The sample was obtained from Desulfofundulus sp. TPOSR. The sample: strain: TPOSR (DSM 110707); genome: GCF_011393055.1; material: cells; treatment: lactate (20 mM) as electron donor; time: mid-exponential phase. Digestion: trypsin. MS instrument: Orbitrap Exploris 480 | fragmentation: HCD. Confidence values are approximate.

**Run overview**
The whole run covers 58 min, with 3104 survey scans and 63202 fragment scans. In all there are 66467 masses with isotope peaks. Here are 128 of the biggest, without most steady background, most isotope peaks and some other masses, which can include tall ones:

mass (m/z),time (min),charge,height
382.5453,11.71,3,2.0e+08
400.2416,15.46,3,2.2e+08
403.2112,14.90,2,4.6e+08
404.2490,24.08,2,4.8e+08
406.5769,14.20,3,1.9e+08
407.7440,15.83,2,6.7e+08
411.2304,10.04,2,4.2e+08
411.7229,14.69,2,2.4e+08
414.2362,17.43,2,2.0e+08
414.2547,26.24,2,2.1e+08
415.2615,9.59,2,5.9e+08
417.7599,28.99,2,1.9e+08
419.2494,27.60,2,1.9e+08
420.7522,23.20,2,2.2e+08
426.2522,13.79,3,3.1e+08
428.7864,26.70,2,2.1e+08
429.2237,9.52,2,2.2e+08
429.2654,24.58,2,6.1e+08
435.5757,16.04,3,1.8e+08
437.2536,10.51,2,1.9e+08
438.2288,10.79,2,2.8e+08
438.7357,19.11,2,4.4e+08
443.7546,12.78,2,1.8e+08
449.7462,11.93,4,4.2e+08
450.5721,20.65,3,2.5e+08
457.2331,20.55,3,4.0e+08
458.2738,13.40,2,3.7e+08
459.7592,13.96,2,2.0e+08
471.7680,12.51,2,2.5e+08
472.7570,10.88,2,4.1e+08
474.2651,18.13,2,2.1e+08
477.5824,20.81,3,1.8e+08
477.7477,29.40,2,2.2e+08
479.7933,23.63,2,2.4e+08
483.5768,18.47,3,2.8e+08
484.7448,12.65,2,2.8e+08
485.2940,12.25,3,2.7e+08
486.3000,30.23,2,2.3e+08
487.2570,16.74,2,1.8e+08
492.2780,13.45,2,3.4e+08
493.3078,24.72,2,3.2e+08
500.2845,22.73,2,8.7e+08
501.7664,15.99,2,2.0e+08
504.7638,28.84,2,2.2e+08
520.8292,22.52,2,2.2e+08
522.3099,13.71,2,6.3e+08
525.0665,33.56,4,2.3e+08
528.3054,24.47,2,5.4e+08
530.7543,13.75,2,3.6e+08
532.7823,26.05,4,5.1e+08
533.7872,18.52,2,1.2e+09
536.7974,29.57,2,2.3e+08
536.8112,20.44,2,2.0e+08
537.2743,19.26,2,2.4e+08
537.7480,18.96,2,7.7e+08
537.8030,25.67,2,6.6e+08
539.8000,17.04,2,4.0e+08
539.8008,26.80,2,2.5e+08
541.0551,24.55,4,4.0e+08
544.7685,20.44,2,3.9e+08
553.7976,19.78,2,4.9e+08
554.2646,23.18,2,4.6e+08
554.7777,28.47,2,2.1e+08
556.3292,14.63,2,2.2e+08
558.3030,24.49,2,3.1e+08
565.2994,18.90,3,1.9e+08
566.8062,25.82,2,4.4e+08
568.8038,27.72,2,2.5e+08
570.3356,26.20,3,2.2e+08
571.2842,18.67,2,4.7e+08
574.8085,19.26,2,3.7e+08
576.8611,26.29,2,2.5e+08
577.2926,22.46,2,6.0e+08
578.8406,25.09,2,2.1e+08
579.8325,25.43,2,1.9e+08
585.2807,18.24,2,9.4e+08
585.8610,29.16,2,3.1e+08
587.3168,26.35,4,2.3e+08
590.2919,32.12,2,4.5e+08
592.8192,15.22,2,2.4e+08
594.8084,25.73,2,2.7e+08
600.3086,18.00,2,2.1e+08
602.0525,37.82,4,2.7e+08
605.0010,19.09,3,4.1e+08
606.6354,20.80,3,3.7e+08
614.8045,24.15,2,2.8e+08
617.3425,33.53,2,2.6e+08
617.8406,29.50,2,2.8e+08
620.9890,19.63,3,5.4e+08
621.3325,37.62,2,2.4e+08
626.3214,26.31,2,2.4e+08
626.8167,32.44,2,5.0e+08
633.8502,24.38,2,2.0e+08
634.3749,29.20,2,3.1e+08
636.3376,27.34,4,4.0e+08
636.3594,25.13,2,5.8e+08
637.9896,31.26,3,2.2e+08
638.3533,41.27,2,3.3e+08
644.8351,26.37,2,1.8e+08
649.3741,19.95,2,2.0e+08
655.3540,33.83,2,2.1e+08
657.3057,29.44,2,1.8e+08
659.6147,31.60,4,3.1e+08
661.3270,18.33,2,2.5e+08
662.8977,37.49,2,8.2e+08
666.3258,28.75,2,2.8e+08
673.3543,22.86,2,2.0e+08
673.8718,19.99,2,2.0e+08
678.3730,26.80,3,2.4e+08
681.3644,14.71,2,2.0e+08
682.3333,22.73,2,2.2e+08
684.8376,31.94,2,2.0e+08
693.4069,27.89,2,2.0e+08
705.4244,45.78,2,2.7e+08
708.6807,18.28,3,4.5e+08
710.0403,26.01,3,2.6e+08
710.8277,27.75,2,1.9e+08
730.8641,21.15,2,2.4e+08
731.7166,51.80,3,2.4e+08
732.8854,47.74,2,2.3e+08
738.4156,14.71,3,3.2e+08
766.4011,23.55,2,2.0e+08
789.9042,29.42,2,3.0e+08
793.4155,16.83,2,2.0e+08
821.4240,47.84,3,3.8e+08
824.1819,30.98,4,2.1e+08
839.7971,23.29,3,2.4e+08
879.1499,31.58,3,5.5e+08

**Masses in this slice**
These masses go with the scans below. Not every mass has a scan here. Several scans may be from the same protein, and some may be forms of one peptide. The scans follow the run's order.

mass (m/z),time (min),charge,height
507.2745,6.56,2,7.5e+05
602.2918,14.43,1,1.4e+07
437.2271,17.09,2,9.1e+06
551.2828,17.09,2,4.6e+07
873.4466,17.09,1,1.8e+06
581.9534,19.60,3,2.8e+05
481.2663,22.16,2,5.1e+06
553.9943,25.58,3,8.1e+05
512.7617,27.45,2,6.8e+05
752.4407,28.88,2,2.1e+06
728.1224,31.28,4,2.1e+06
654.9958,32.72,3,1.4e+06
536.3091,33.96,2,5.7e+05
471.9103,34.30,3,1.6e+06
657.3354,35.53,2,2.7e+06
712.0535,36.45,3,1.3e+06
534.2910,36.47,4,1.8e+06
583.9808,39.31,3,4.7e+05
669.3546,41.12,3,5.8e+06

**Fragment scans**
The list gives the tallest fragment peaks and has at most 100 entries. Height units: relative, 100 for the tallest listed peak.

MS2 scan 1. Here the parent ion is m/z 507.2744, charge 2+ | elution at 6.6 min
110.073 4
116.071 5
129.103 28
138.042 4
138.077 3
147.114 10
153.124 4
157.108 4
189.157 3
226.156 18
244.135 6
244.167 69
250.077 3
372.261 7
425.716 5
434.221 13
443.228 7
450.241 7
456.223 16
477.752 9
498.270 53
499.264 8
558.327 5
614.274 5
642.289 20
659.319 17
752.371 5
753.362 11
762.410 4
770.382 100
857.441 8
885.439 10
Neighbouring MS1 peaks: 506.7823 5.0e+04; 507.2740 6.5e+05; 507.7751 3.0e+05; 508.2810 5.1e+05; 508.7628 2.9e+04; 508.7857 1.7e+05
Putative IDs:
1) RPSDGEKPK, 0.99
Source protein: a variant or close relative of Heterodisulfide reductase subunit A (SAMN02745219_00975, A0A1M6DMM5, Desulfofundulus thermosubterraneus)
Explained peaks: 770.38 -> b7, 244.17 -> y2, 498.27 -> p-H2O(2+), 129.10 -> y1-H2O, 642.29 -> b6, 226.16 -> y2-H2O, 456.22 -> b4, 434.22 -> b8(2+), 753.36 -> b7-NH3, 147.11 -> y1, 857.44 -> y8, 372.26 -> y3, 558.33 -> y5, 752.37 -> b7-H2O

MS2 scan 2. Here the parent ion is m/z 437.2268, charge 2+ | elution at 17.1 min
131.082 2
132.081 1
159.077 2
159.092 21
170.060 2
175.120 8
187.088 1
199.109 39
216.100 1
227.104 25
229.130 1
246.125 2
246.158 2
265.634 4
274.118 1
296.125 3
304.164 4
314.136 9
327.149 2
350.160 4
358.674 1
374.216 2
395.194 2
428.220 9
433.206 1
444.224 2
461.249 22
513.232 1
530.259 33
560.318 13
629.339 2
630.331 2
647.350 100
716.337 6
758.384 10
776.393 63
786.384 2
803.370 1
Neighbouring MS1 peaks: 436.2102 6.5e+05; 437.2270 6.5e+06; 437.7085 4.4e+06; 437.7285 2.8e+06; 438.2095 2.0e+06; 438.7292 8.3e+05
Putative IDs:
1) PESVSQAR, 0.99
Source protein: Heterodisulfide reductase subunit A (SAMN02745219_00975, A0A1M6DMM5, Desulfofundulus thermosubterraneus)
Explained peaks: 647.35 -> y6, 776.39 -> y7, 199.11 -> a2, 227.10 -> b2, 461.25 -> y4, 560.32 -> y5, 758.38 -> y7-H2O, 314.14 -> b3, 428.22 -> p-H2O(2+), 175.12 -> y1, 296.13 -> b3-H2O, 629.34 -> y6-H2O, 374.22 -> y3, 444.22 -> y4-NH3, 246.16 -> y2, 395.19 -> b4-H2O, 229.13 -> y2-NH3, 216.10 -> internal SQ

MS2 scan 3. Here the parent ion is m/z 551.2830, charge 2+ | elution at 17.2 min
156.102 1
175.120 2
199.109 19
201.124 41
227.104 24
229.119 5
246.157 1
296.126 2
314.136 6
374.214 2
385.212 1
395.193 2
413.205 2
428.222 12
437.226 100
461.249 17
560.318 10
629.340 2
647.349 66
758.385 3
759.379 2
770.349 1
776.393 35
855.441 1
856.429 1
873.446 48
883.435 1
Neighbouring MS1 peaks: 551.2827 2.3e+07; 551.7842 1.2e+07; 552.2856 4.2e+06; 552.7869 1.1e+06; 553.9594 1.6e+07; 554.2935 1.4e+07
Against scan 2, this peptide measures about 228.11 Da heavier. The two peak together, so the shorter may have broken off the longer in the ion source. Recurring here: scan 2's y1, y2, y3, y4, y5, y6 and y7.
Putative IDs:
1) DIPESVSQAR, 0.99
Source protein: Heterodisulfide reductase subunit A (SAMN02745219_00975, A0A1M6DMM5, Desulfofundulus thermosubterraneus)
Explained peaks: 437.23 -> y8(2+), 647.35 -> y6, 873.45 -> y8, 201.12 -> a2, 776.39 -> y7, 227.10 -> internal PE, 199.11 -> internal PE-CO, 461.25 -> y4, 428.22 -> y8-H2O(2+), 560.32 -> y5, 314.14 -> internal PES, 229.12 -> b2, 758.39 -> y7-H2O, 374.21 -> y3, 175.12 -> y1, 629.34 -> y6-H2O, 413.21 -> internal PESV, 296.13 -> internal PES-H2O, 246.16 -> y2, 855.44 -> y8-H2O

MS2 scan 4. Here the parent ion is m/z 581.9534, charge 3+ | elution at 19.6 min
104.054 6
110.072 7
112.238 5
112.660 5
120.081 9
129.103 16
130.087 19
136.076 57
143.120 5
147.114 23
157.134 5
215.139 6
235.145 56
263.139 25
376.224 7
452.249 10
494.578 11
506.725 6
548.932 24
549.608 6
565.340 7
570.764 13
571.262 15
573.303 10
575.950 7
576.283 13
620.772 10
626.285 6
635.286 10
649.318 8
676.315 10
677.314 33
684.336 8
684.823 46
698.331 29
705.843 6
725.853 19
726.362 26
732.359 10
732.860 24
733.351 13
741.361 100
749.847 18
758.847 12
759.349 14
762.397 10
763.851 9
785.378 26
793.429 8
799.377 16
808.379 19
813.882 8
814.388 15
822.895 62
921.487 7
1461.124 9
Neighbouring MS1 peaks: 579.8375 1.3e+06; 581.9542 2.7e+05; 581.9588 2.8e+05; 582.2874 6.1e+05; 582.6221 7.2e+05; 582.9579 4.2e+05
Putative IDs:
1) VYLVEKNPSVGGNMAK + a calcium ion in place of two protons (+37.947 Da) (site open), 0.40
Source protein: a variant or close relative of Heterodisulfide reductase subunit A (SAMN02745219_00975, A0A1M6DMM5, Desulfofundulus thermosubterraneus), if the peptide is right
Explained peaks: 741.36 -> y14(2+), 822.90 -> y15(2+), 136.08 -> Y immonium, 235.15 -> a2, 684.82 -> y13(2+), 698.33 -> b13(2+), 263.14 -> b2, 548.93 -> y15(3+), 147.11 -> y1, 130.09 -> y1-NH3, 129.10 -> y1-H2O, 799.38 -> b15(2+), 814.39 -> y15-NH3(2+), 576.28 -> p-NH3(3+), 494.58 -> y14(3+), 635.29 -> y12(2+), 676.32 -> y13-NH3(2+), 732.36 -> y14-H2O(2+), 763.85 -> b14(2+), 813.88 -> y15-H2O(2+), 376.22 -> b3, 575.95 -> p-H2O(3+), 104.05 -> M immonium, 626.29 -> y12-H2O(2+)

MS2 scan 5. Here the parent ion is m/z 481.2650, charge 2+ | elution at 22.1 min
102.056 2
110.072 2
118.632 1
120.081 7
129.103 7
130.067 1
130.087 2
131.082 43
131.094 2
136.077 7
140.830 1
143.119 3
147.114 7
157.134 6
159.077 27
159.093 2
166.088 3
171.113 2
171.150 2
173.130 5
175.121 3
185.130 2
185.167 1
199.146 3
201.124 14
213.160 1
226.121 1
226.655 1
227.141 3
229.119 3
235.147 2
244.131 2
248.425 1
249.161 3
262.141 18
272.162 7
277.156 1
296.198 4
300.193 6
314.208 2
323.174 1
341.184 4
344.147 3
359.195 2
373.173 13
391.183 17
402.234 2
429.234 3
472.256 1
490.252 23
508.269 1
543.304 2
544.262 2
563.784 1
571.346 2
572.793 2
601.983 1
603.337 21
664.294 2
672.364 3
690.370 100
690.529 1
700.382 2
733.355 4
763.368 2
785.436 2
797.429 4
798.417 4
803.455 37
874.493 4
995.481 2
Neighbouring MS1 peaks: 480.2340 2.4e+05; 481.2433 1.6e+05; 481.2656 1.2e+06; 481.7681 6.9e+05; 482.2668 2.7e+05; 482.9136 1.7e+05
Putative IDs:
1) SAISLVEDK, 0.99
Source protein: Heterodisulfide reductase subunit A (SAMN02745219_00975, A0A1M6DMM5, Desulfofundulus thermosubterraneus)
Explained peaks: 690.37 -> y6, 131.08 -> a2, 803.46 -> y7, 159.08 -> b2, 490.25 -> y4, 603.34 -> y5, 262.14 -> y2, 391.18 -> y3, 201.12 -> internal IS, 373.17 -> y3-H2O, 129.10 -> y1-H2O, 272.16 -> b3, 147.11 -> y1, 157.13 -> internal AI-CO, 300.19 -> internal SLV, 173.13 -> internal IS-CO, 296.20 -> internal ISL-H2O, 341.18 -> b4-H2O, 874.49 -> y8, 344.15 -> internal VED, 229.12 -> internal VE, 429.23 -> y8-NH3(2+), 672.36 -> y6-H2O, 359.20 -> b4, 571.35 -> b6, 402.23 -> y7(2+), 185.13 -> internal AI, 785.44 -> y7-H2O, 130.09 -> y1-NH3, 314.21 -> internal ISL, 244.13 -> y2-H2O, 102.06 -> E immonium, 213.16 -> internal LV, 472.26 -> p-H2O(2+), 185.17 -> internal LV-CO

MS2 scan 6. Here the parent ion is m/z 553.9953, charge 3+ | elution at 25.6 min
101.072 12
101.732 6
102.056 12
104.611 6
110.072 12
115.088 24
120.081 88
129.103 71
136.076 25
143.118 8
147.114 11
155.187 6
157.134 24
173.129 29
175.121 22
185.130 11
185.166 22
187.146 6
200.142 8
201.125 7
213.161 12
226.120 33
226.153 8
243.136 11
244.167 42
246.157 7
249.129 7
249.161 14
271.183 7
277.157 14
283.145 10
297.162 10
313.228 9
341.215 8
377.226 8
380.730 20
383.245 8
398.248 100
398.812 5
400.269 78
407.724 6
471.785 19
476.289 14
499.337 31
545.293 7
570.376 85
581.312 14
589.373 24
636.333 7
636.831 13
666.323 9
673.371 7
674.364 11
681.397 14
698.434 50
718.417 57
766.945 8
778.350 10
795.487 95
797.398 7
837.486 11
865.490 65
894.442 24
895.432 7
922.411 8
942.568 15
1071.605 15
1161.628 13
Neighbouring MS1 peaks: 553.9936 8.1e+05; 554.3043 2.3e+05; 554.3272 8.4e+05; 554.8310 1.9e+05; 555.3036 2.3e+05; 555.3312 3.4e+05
Putative IDs:
1) KAIYIEFPQAVPKR, 0.99
Source protein: Heterodisulfide reductase subunit A (SAMN02745219_00975, A0A1M6DMM5, Desulfofundulus thermosubterraneus)
Explained peaks: 398.25 -> y7(2+), 795.49 -> y7, 120.08 -> F immonium, 570.38 -> y5, 400.27 -> y3, 865.49 -> b7, 718.42 -> b6, 698.43 -> y6, 226.12 -> internal PQ, 499.34 -> y4, 136.08 -> Y immonium, 589.37 -> b5, 157.13 -> internal AI-CO, 175.12 -> y1, 471.79 -> y8(2+), 1071.61 -> y9, 942.57 -> y8, 581.31 -> b10(2+), 476.29 -> b4, 249.16 -> internal IY-CO, 681.40 -> y6-NH3, 277.16 -> internal IY, 1161.63 -> b10, 102.06 -> E immonium, 101.07 -> Q immonium, 185.13 -> internal AI, 243.14 -> internal IE, 313.23 -> b3, 383.25 -> y3-NH3, 200.14 -> b2

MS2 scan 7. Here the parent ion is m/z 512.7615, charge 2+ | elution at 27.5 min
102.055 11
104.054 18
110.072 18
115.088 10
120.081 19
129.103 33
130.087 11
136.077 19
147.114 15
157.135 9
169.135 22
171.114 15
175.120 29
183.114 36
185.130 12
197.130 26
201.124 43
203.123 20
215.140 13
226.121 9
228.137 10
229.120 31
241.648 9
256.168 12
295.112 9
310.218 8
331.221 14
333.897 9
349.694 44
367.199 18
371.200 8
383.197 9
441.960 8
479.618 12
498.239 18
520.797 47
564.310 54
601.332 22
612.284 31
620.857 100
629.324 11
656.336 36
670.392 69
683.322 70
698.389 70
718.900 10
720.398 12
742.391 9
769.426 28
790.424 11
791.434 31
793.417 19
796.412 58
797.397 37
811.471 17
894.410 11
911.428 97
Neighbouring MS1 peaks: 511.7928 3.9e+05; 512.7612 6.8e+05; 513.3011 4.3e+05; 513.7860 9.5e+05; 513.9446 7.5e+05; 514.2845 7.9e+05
Putative IDs:
1) LDLANMGYK, 0.99
Source protein: Heterodisulfide reductase subunit A (SAMN02745219_00975, A0A1M6DMM5, Desulfofundulus thermosubterraneus)
Explained peaks: 911.43 -> y8, 683.32 -> y6, 796.41 -> y7, 201.12 -> a2, 129.10 -> y1-H2O, 229.12 -> b2, 612.28 -> y5, 136.08 -> Y immonium, 498.24 -> y4, 367.20 -> y3, 104.05 -> M immonium, 147.11 -> y1, 894.41 -> y8-NH3, 130.09 -> y1-NH3

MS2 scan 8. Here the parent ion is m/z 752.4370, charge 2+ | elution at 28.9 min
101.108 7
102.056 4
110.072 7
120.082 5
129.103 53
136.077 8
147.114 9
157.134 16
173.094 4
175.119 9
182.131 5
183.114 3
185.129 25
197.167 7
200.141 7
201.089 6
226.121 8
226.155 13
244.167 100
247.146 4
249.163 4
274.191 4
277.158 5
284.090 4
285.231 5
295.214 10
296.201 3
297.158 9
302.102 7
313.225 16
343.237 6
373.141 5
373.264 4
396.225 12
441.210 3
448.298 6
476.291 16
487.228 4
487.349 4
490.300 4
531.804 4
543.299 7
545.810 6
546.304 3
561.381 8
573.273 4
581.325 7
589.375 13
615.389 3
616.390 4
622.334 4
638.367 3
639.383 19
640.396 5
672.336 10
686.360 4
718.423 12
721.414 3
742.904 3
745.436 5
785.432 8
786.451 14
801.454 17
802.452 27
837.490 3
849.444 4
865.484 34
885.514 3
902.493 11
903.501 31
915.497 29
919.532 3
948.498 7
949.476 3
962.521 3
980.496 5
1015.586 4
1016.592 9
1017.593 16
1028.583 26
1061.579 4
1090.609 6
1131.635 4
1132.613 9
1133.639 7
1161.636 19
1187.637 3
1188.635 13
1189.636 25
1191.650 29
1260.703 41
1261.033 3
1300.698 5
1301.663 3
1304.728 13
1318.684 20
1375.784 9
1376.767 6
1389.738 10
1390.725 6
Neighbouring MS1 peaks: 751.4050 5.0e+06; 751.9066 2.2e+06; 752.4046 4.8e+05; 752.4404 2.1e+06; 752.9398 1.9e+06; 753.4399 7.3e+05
Compared with scan 6, the neutral mass is about 156.10 Da lighter. Recurring here: that scan's b2, b3, b4, b5, b6, b7, b10 and b10(2+). Moved by the same mass: that scan's y3 to 244.17 (y2 here), y4 to 343.24 (y3 here), y7 to 639.38 (y6 here), y8 to 786.45 (y7 here), y9 to 915.50 (y8 here).
Putative IDs:
1) KAIYIEFPQAVPK, 0.99
Source protein: Heterodisulfide reductase subunit A (SAMN02745219_00975, A0A1M6DMM5, Desulfofundulus thermosubterraneus)
Explained peaks: 244.17 -> y2, 129.10 -> y1-H2O, 1260.70 -> b11, 865.48 -> b7, 1191.65 -> y10, 915.50 -> y8, 1028.58 -> y9, 639.38 -> y6, 1161.64 -> b10, 476.29 -> b4, 313.23 -> b3, 786.45 -> y7, 1304.73 -> y11, 226.16 -> y2-H2O, 589.38 -> b5, 396.23 -> internal PQAV, 718.42 -> b6, 295.21 -> b3-H2O, 147.11 -> y1, 1375.78 -> y12, 297.16 -> internal PQA, 561.38 -> a5, 226.12 -> internal PQ, 136.08 -> Y immonium, 200.14 -> b2, 581.33 -> b10(2+), 101.11 -> a1, 1133.64 -> a10, 343.24 -> y3, 1090.61 -> b9, 545.81 -> b9(2+), 448.30 -> a4, 285.23 -> a3, 277.16 -> internal IY, 120.08 -> F immonium, 182.13 -> b2-H2O, 249.16 -> internal IY-CO, 102.06 -> E immonium, 622.33 -> b11-NH3(2+), 962.52 -> b8, 183.11 -> b2-NH3, 296.20 -> b3-NH3, 837.49 -> a7
Looks chimeric with: IAEGDLTGEELVVR, charge 2, m/z 750.90; its peaks: 175.12 -> y1, 185.13 -> b2, 274.19 -> y2, 615.39 -> y5, 801.45 -> y7, 1015.59 -> y9, 1187.64 -> y11

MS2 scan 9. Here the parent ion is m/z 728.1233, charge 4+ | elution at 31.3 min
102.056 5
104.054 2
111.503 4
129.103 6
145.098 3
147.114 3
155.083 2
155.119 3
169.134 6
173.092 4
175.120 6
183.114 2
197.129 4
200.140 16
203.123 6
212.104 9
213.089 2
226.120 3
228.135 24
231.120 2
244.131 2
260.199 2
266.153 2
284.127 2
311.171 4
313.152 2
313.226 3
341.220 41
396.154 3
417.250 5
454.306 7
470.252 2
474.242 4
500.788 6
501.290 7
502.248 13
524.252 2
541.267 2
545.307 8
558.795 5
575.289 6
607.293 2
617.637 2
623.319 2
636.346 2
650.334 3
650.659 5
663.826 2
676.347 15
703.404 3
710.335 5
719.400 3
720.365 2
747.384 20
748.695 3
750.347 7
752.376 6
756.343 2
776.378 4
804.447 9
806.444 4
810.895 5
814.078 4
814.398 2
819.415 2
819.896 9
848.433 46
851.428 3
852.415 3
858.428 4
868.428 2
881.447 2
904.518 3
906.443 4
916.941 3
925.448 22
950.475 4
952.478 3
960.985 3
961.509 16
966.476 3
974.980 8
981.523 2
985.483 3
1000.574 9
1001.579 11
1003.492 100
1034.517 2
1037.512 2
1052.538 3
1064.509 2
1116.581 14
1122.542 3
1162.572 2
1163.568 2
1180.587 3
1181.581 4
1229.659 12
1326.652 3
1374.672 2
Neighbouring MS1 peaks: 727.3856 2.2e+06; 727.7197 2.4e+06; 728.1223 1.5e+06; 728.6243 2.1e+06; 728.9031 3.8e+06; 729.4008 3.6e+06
Putative IDs:
1) VMDKTPFKEYSPQSPNVITAMQLER, 0.99
Source protein: a variant or close relative of Heterodisulfide reductase subunit A (SAMN02745219_00975, A0A1M6DMM5, Desulfofundulus thermosubterraneus)
Explained peaks: 848.43 -> y7, 925.45 -> b16(2+), 747.38 -> y6, 961.51 -> y8, 676.35 -> y5, 819.90 -> b14(2+), 545.31 -> y4, 974.98 -> b17(2+), 175.12 -> y1, 203.12 -> a2, 575.29 -> b5, 417.25 -> y3, 810.90 -> b14-H2O(2+), 102.06 -> E immonium, 776.38 -> b13(2+), 474.24 -> b4, 311.17 -> internal PNV, 1326.65 -> b11, 650.33 -> b17(3+), 916.94 -> b16-NH3(2+), 966.48 -> b17-NH3(2+), 524.25 -> internal PQSPN, 868.43 -> b15(2+), 663.83 -> b11(2+), 819.42 -> b7, 623.32 -> internal PQSPNV, 104.05 -> M immonium, 231.12 -> b2, 636.35 -> y11(2+), 313.15 -> internal SPQ, 1037.51 -> y18-NH3(2+)

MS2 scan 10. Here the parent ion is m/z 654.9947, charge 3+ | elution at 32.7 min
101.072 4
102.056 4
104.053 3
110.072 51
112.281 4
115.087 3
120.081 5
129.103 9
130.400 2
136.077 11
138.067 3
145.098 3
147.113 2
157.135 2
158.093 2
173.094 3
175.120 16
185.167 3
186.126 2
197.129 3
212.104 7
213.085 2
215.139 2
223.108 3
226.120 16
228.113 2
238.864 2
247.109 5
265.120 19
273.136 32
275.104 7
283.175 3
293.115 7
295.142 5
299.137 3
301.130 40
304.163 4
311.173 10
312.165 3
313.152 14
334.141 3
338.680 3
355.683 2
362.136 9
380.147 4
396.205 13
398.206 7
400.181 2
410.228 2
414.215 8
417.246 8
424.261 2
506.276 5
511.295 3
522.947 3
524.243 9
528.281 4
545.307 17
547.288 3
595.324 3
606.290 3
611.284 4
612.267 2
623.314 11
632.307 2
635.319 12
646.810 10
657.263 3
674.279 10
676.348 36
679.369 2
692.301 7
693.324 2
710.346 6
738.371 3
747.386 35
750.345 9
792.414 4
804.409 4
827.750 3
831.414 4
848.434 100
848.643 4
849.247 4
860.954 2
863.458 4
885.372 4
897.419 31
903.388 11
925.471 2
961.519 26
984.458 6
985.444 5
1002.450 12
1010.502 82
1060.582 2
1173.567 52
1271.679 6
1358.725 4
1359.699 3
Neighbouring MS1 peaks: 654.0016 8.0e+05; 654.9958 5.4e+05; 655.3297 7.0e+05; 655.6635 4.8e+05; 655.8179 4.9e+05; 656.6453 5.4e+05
Relative to scan 9, the neutral mass is about 946.50 Da lighter. The peaks in common include that scan's y1, y3, y4, y5, y6, y7 and y8. Moved by the same mass: scan 9's b11 to 380.15 (b3 here).
Putative IDs:
1) EYSPQSPNVITAMQLER, 0.99
Source protein: Heterodisulfide reductase subunit A (SAMN02745219_00975, A0A1M6DMM5, Desulfofundulus thermosubterraneus)
Explained peaks: 848.43 -> y7, 676.35 -> y5, 747.39 -> y6, 961.52 -> y8, 265.12 -> a2, 545.31 -> y4, 175.12 -> y1, 226.12 -> internal PQ, 313.15 -> internal SPQ, 1002.45 -> b9, 903.39 -> b8, 623.31 -> internal PQSPNV, 136.08 -> Y immonium, 311.17 -> internal PNV, 674.28 -> b6-H2O, 362.14 -> b3-H2O, 417.25 -> y3, 212.10 -> internal PN, 275.10 -> b2-H2O, 293.12 -> b2, 398.21 -> internal SPNV, 1271.68 -> y11, 295.14 -> internal SPQ-H2O, 1358.73 -> y12, 101.07 -> Q immonium, 304.16 -> y2, 380.15 -> b3, 102.06 -> a1, 528.28 -> y4-NH3, 792.41 -> y14(2+), 885.37 -> b8-H2O, 831.41 -> y7-NH3, 104.05 -> M immonium, 145.10 -> internal TA-CO, 299.14 -> internal SPN, 338.68 -> y5(2+), 173.09 -> internal TA, 197.13 -> internal IT-H2O, 1060.58 -> y9, 158.09 -> y1-NH3, 424.26 -> internal PNVI, 215.14 -> internal IT
Looks chimeric with: HYLFDEMLSR, charge 2, m/z 655.82; its peaks: 301.13 -> b2, 414.22 -> b3, 506.28 -> y4, 635.32 -> y5, 750.35 -> y6, 897.42 -> y7, 1010.50 -> y8, 1173.57 -> y9

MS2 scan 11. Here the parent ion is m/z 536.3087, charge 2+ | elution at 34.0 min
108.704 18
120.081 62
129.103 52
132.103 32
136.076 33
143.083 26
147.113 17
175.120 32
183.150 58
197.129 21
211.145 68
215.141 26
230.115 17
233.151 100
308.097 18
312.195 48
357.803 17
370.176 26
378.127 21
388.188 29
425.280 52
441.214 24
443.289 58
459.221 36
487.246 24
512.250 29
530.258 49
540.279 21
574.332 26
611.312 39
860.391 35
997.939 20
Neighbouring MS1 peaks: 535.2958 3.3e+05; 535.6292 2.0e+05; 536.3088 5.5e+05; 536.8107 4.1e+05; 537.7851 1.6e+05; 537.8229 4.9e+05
Putative IDs:
1) AASSAAAVPLTL, 0.99
Source protein: Heterodisulfide reductase subunit A (SAMN02745219_00975, A0A1M6DMM5, Desulfofundulus thermosubterraneus)
Explained peaks: 233.15 -> y2, 211.15 -> internal PL, 183.15 -> internal PL-CO, 443.29 -> y4, 425.28 -> y4-H2O, 530.26 -> b7, 312.20 -> internal PLT, 611.31 -> b8-H2O, 459.22 -> b6, 132.10 -> y1, 512.25 -> b7-H2O, 388.19 -> b5, 370.18 -> b5-H2O, 215.14 -> y2-H2O, 143.08 -> b2, 441.21 -> b6-H2O, 197.13 -> internal VP, 230.12 -> b3

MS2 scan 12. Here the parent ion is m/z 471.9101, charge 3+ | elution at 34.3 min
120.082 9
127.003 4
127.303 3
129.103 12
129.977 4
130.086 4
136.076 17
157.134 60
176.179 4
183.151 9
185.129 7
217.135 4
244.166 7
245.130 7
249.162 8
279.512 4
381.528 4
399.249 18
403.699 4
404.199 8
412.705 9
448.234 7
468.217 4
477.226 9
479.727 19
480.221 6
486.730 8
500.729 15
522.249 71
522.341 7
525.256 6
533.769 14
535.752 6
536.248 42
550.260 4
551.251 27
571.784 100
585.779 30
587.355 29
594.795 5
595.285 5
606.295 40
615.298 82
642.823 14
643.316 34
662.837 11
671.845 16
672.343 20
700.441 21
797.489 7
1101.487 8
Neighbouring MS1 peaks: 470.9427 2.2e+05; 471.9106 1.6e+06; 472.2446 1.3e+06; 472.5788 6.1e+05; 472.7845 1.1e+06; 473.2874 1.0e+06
Putative IDs:
1) AIYIEFPQAVPK with a calcium ion in place of two protons (+37.947 Da); the site is not settled, 0.35
Source protein: Heterodisulfide reductase subunit A (SAMN02745219_00975, A0A1M6DMM5, Desulfofundulus thermosubterraneus), if the peptide is right
Explained peaks: 615.30 -> y10(2+), 157.13 -> a2, 606.30 -> y10-H2O(2+), 672.34 -> y11(2+) 13C, 136.08 -> Y immonium, 671.85 -> y11(2+), 533.77 -> y9(2+), 129.10 -> y1-H2O, 662.84 -> y11-H2O(2+), 120.08 -> F immonium, 477.23 -> y8(2+), 244.17 -> y2, 448.23 -> y11(3+), 185.13 -> b2, 525.26 -> y9-NH3(2+), 468.22 -> y8-H2O(2+), 130.09 -> y1-NH3

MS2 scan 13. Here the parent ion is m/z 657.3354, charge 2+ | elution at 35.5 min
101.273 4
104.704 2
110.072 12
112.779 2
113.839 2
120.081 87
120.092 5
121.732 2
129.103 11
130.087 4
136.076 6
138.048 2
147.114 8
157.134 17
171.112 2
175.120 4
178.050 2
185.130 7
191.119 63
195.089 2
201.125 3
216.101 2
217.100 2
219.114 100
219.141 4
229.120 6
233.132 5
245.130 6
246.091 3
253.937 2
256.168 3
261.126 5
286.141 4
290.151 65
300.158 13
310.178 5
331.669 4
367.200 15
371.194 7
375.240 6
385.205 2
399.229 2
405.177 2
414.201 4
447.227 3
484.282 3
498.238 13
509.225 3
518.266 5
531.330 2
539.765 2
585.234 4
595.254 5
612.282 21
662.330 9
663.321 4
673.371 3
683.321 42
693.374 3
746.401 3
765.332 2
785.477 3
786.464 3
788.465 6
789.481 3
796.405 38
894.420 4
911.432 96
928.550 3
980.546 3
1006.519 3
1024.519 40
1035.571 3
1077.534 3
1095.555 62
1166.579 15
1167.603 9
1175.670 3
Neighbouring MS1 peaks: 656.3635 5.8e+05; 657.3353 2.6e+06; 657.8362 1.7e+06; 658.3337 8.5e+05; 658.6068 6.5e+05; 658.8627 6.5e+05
Against scan 7, this peptide measures about 289.15 Da heavier. The peaks in common include scan 7's y1, y3, y4, y5, y6, y7 and y8. Shifted by that mass: that scan's b2 to 518.27 (b5 here).
Putative IDs:
1) FAALDLANMGYK, 0.99
Source protein: Heterodisulfide reductase subunit A (SAMN02745219_00975, A0A1M6DMM5, Desulfofundulus thermosubterraneus)
Explained peaks: 219.11 -> b2, 911.43 -> y8, 120.08 -> F immonium, 290.15 -> b3, 191.12 -> a2, 1095.56 -> y10, 683.32 -> y6, 1024.52 -> y9, 796.41 -> y7, 612.28 -> y5, 157.13 -> internal AL-CO, 367.20 -> y3, 300.16 -> internal ALD, 498.24 -> y4, 129.10 -> y1-H2O, 147.11 -> y1, 371.19 -> internal AALD, 185.13 -> internal AL, 136.08 -> Y immonium, 229.12 -> internal LD, 595.25 -> y5-NH3, 518.27 -> b5, 310.18 -> y2, 130.09 -> y1-NH3, 414.20 -> internal DLAN, 201.13 -> internal LD-CO, 256.17 -> internal AAL, 246.09 -> internal NM, 539.77 -> y10-NH3(2+)

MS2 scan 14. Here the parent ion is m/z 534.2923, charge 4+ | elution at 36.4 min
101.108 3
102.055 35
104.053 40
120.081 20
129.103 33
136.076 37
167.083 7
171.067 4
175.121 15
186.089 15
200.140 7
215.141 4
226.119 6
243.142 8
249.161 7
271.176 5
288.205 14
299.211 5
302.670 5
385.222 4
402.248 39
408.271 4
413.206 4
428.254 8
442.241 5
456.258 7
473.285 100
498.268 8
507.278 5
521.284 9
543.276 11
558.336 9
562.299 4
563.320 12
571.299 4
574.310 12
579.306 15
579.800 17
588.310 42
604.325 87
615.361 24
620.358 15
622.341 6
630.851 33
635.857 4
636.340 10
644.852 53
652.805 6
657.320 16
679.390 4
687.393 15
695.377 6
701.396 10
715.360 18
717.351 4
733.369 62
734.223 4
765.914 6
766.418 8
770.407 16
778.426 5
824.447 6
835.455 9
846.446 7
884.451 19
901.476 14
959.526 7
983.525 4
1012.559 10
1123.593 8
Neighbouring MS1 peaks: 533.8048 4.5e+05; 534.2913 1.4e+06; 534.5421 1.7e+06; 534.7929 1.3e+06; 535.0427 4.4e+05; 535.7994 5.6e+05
Putative IDs:
1) KAVEDGGLNKYLLEMANIR, 0.99
Source protein: a variant or close relative of Heterodisulfide reductase subunit A (SAMN02745219_00975, A0A1M6DMM5, Desulfofundulus thermosubterraneus)
Explained peaks: 473.29 -> y4, 604.33 -> y5, 733.37 -> y6, 644.85 -> b12(2+), 588.31 -> b11(2+), 104.05 -> M immonium, 402.25 -> y3, 136.08 -> Y immonium, 102.06 -> E immonium, 884.45 -> b9, 715.36 -> y6-H2O, 579.80 -> b11-NH3(2+), 657.32 -> b7, 770.41 -> b8, 186.09 -> internal AN, 175.12 -> y1, 579.31 -> b11-H2O(2+), 288.21 -> y2, 543.28 -> b5, 636.34 -> b12-NH3(2+), 701.40 -> b13(2+), 1012.56 -> b10, 766.42 -> b14(2+) 13C, 428.25 -> b4, 498.27 -> b10-NH3(2+), 959.53 -> y8, 200.14 -> b2, 846.45 -> y7, 456.26 -> y4-NH3, 765.91 -> b14(2+), 271.18 -> y2-NH3, 302.67 -> y5(2+), 299.21 -> b3, 385.22 -> y3-NH3, 101.11 -> a1
Looks chimeric with: HGGIVGVFGYGGGVIGR, charge 3, m/z 534.63; its peaks: 521.28 -> b6, 558.34 -> y6, 615.36 -> y7, 620.36 -> b7, 778.43 -> y8, 824.45 -> b9

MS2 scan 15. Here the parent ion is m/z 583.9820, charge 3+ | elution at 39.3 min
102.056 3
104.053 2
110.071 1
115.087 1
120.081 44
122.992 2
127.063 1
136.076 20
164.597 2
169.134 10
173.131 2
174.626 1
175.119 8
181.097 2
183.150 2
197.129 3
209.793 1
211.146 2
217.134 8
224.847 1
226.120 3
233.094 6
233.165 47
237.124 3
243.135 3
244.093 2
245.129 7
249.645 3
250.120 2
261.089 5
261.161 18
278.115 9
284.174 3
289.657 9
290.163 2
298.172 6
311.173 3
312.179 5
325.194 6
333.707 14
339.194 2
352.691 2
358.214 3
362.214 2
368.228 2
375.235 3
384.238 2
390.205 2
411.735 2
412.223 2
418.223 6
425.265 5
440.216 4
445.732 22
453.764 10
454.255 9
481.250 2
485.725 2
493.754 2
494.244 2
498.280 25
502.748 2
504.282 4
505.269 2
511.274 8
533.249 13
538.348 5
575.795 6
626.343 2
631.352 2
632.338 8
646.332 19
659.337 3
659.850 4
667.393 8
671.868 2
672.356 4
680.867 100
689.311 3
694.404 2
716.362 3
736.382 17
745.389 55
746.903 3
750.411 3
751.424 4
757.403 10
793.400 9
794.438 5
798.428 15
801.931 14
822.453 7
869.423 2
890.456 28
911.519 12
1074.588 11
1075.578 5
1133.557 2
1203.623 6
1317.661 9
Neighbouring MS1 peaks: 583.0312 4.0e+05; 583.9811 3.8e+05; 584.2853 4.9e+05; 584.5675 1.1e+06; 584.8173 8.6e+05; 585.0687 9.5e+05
Putative IDs:
1) FLEPLEDRFVEVTR, 0.99
Source protein: Heterodisulfide reductase subunit A (SAMN02745219_00975, A0A1M6DMM5, Desulfofundulus thermosubterraneus)
Explained peaks: 680.87 -> y11(2+), 745.39 -> y12(2+), 233.17 -> a2, 120.08 -> F immonium, 261.16 -> b2, 736.38 -> y12-H2O(2+), 801.93 -> y13(2+), 453.76 -> y7(2+), 632.34 -> y10(2+), 511.27 -> y8(2+), 175.12 -> y1, 575.80 -> y9(2+), 672.36 -> y11-NH3(2+), 504.28 -> y4, 102.06 -> E immonium, 375.24 -> y3, 358.21 -> y3-NH3, 750.41 -> y6, 243.14 -> internal LE, 671.87 -> y11-H2O(2+), 211.15 -> internal PL, 390.21 -> b3, 183.15 -> internal PL-CO, 362.21 -> a3, 1133.56 -> y9-NH3

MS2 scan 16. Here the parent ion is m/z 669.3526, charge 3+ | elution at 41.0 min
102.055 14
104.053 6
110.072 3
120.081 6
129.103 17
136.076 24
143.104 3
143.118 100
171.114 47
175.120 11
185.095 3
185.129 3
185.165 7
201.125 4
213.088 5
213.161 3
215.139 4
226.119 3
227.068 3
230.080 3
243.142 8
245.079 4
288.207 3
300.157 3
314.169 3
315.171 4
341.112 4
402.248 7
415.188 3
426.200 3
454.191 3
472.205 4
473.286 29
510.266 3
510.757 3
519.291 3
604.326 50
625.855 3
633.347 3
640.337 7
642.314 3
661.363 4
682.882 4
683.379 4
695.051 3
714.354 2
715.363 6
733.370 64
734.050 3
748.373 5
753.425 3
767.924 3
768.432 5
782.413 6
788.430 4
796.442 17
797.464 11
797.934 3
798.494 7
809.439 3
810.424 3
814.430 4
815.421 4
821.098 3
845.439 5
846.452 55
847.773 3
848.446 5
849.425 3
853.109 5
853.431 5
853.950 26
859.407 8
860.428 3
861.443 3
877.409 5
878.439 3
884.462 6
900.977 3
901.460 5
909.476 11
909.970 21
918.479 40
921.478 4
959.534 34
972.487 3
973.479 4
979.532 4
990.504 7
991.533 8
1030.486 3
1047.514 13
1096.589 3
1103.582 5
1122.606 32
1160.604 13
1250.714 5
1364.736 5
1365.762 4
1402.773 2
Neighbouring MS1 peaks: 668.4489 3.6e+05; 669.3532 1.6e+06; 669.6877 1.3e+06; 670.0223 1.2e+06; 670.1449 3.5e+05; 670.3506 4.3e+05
Compared with scan 14, this peptide measures about 128.10 Da lighter. The peaks in common include that scan's y1, y2, y3, y4, y5, y6, y7 and y8. Moved by the same mass: that scan's b4 to 300.16 (b3 here), b8 to 642.31 (b7 here), b10 to 884.46 (b9 here).
Putative IDs:
1) AVEDGGLNKYLLEMANIR, 0.99
Source protein: a variant or close relative of Heterodisulfide reductase subunit A (SAMN02745219_00975, A0A1M6DMM5, Desulfofundulus thermosubterraneus)
Explained peaks: 143.12 -> a2, 733.37 -> y6, 846.45 -> y7, 604.33 -> y5, 171.11 -> b2, 918.48 -> y16(2+), 959.53 -> y8, 1122.61 -> y9, 473.29 -> y4, 853.95 -> y15(2+), 136.08 -> Y immonium, 909.97 -> y16-NH3(2+), 796.44 -> y14(2+), 102.06 -> E immonium, 1160.60 -> b11, 1047.51 -> b10, 175.12 -> y1, 909.48 -> y16-H2O(2+), 402.25 -> y3, 884.46 -> b9, 104.05 -> M immonium, 715.36 -> y6-H2O, 1364.74 -> y11, 1250.71 -> y10, 845.44 -> y15-NH3(2+), 768.43 -> y13(2+) 13C, 683.38 -> y11(2+) 13C, 682.88 -> y11(2+), 245.08 -> internal ED, 472.21 -> b5, 300.16 -> b3, 230.08 -> internal DGG, 1030.49 -> b10-NH3, 288.21 -> y2, 625.86 -> y10(2+), 767.92 -> y13(2+), 227.07 -> internal ED-H2O, 454.19 -> b5-H2O, 415.19 -> b4, 642.31 -> b7

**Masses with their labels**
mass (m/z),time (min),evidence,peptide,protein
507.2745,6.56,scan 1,RPSDGEKPK,a variant or close relative of Heterodisulfide reductase subunit A (A0A1M6DMM5)
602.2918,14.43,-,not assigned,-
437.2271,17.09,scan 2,PESVSQAR,Heterodisulfide reductase subunit A (A0A1M6DMM5)
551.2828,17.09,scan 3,DIPESVSQAR,Heterodisulfide reductase subunit A (A0A1M6DMM5)
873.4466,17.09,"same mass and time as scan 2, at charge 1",PESVSQAR,Heterodisulfide reductase subunit A (A0A1M6DMM5)
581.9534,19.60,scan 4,"VYLVEKNPSVGGNMAK and a calcium ion in place of two protons (+37.947 Da), position not fixed by the fragments (only a guess)","a variant or close relative of Heterodisulfide reductase subunit A (A0A1M6DMM5), if the peptide is right"
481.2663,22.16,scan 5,SAISLVEDK,Heterodisulfide reductase subunit A (A0A1M6DMM5)
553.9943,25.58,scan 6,KAIYIEFPQAVPKR,Heterodisulfide reductase subunit A (A0A1M6DMM5)
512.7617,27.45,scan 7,LDLANMGYK,Heterodisulfide reductase subunit A (A0A1M6DMM5)
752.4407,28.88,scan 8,KAIYIEFPQAVPK,Heterodisulfide reductase subunit A (A0A1M6DMM5)
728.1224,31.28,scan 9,VMDKTPFKEYSPQSPNVITAMQLER,a variant or close relative of Heterodisulfide reductase subunit A (A0A1M6DMM5)
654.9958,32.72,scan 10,EYSPQSPNVITAMQLER,Heterodisulfide reductase subunit A (A0A1M6DMM5)
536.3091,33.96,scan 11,AASSAAAVPLTL,Heterodisulfide reductase subunit A (A0A1M6DMM5)
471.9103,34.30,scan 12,AIYIEFPQAVPK with a calcium ion in place of two protons (+37.947 Da); the site is not settled (only a guess),"Heterodisulfide reductase subunit A (A0A1M6DMM5), if the peptide is right"
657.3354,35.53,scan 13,FAALDLANMGYK,Heterodisulfide reductase subunit A (A0A1M6DMM5)
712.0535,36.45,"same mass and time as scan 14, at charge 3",KAVEDGGLNKYLLEMANIR,a variant or close relative of Heterodisulfide reductase subunit A (A0A1M6DMM5)
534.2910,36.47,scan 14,KAVEDGGLNKYLLEMANIR,a variant or close relative of Heterodisulfide reductase subunit A (A0A1M6DMM5)
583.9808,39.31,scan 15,FLEPLEDRFVEVTR,Heterodisulfide reductase subunit A (A0A1M6DMM5)
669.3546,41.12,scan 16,AVEDGGLNKYLLEMANIR,a variant or close relative of Heterodisulfide reductase subunit A (A0A1M6DMM5)

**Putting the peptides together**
- Scans 1, 2, 3, 5, 6, 7, 8, 9, 10, 11, 13, 14, 15 and 16: 14 peptides of Heterodisulfide reductase subunit A (SAMN02745219_00975, A0A1M6DMM5, Desulfofundulus thermosubterraneus) or of its close relatives. Scans 4 and 12 may belong here too.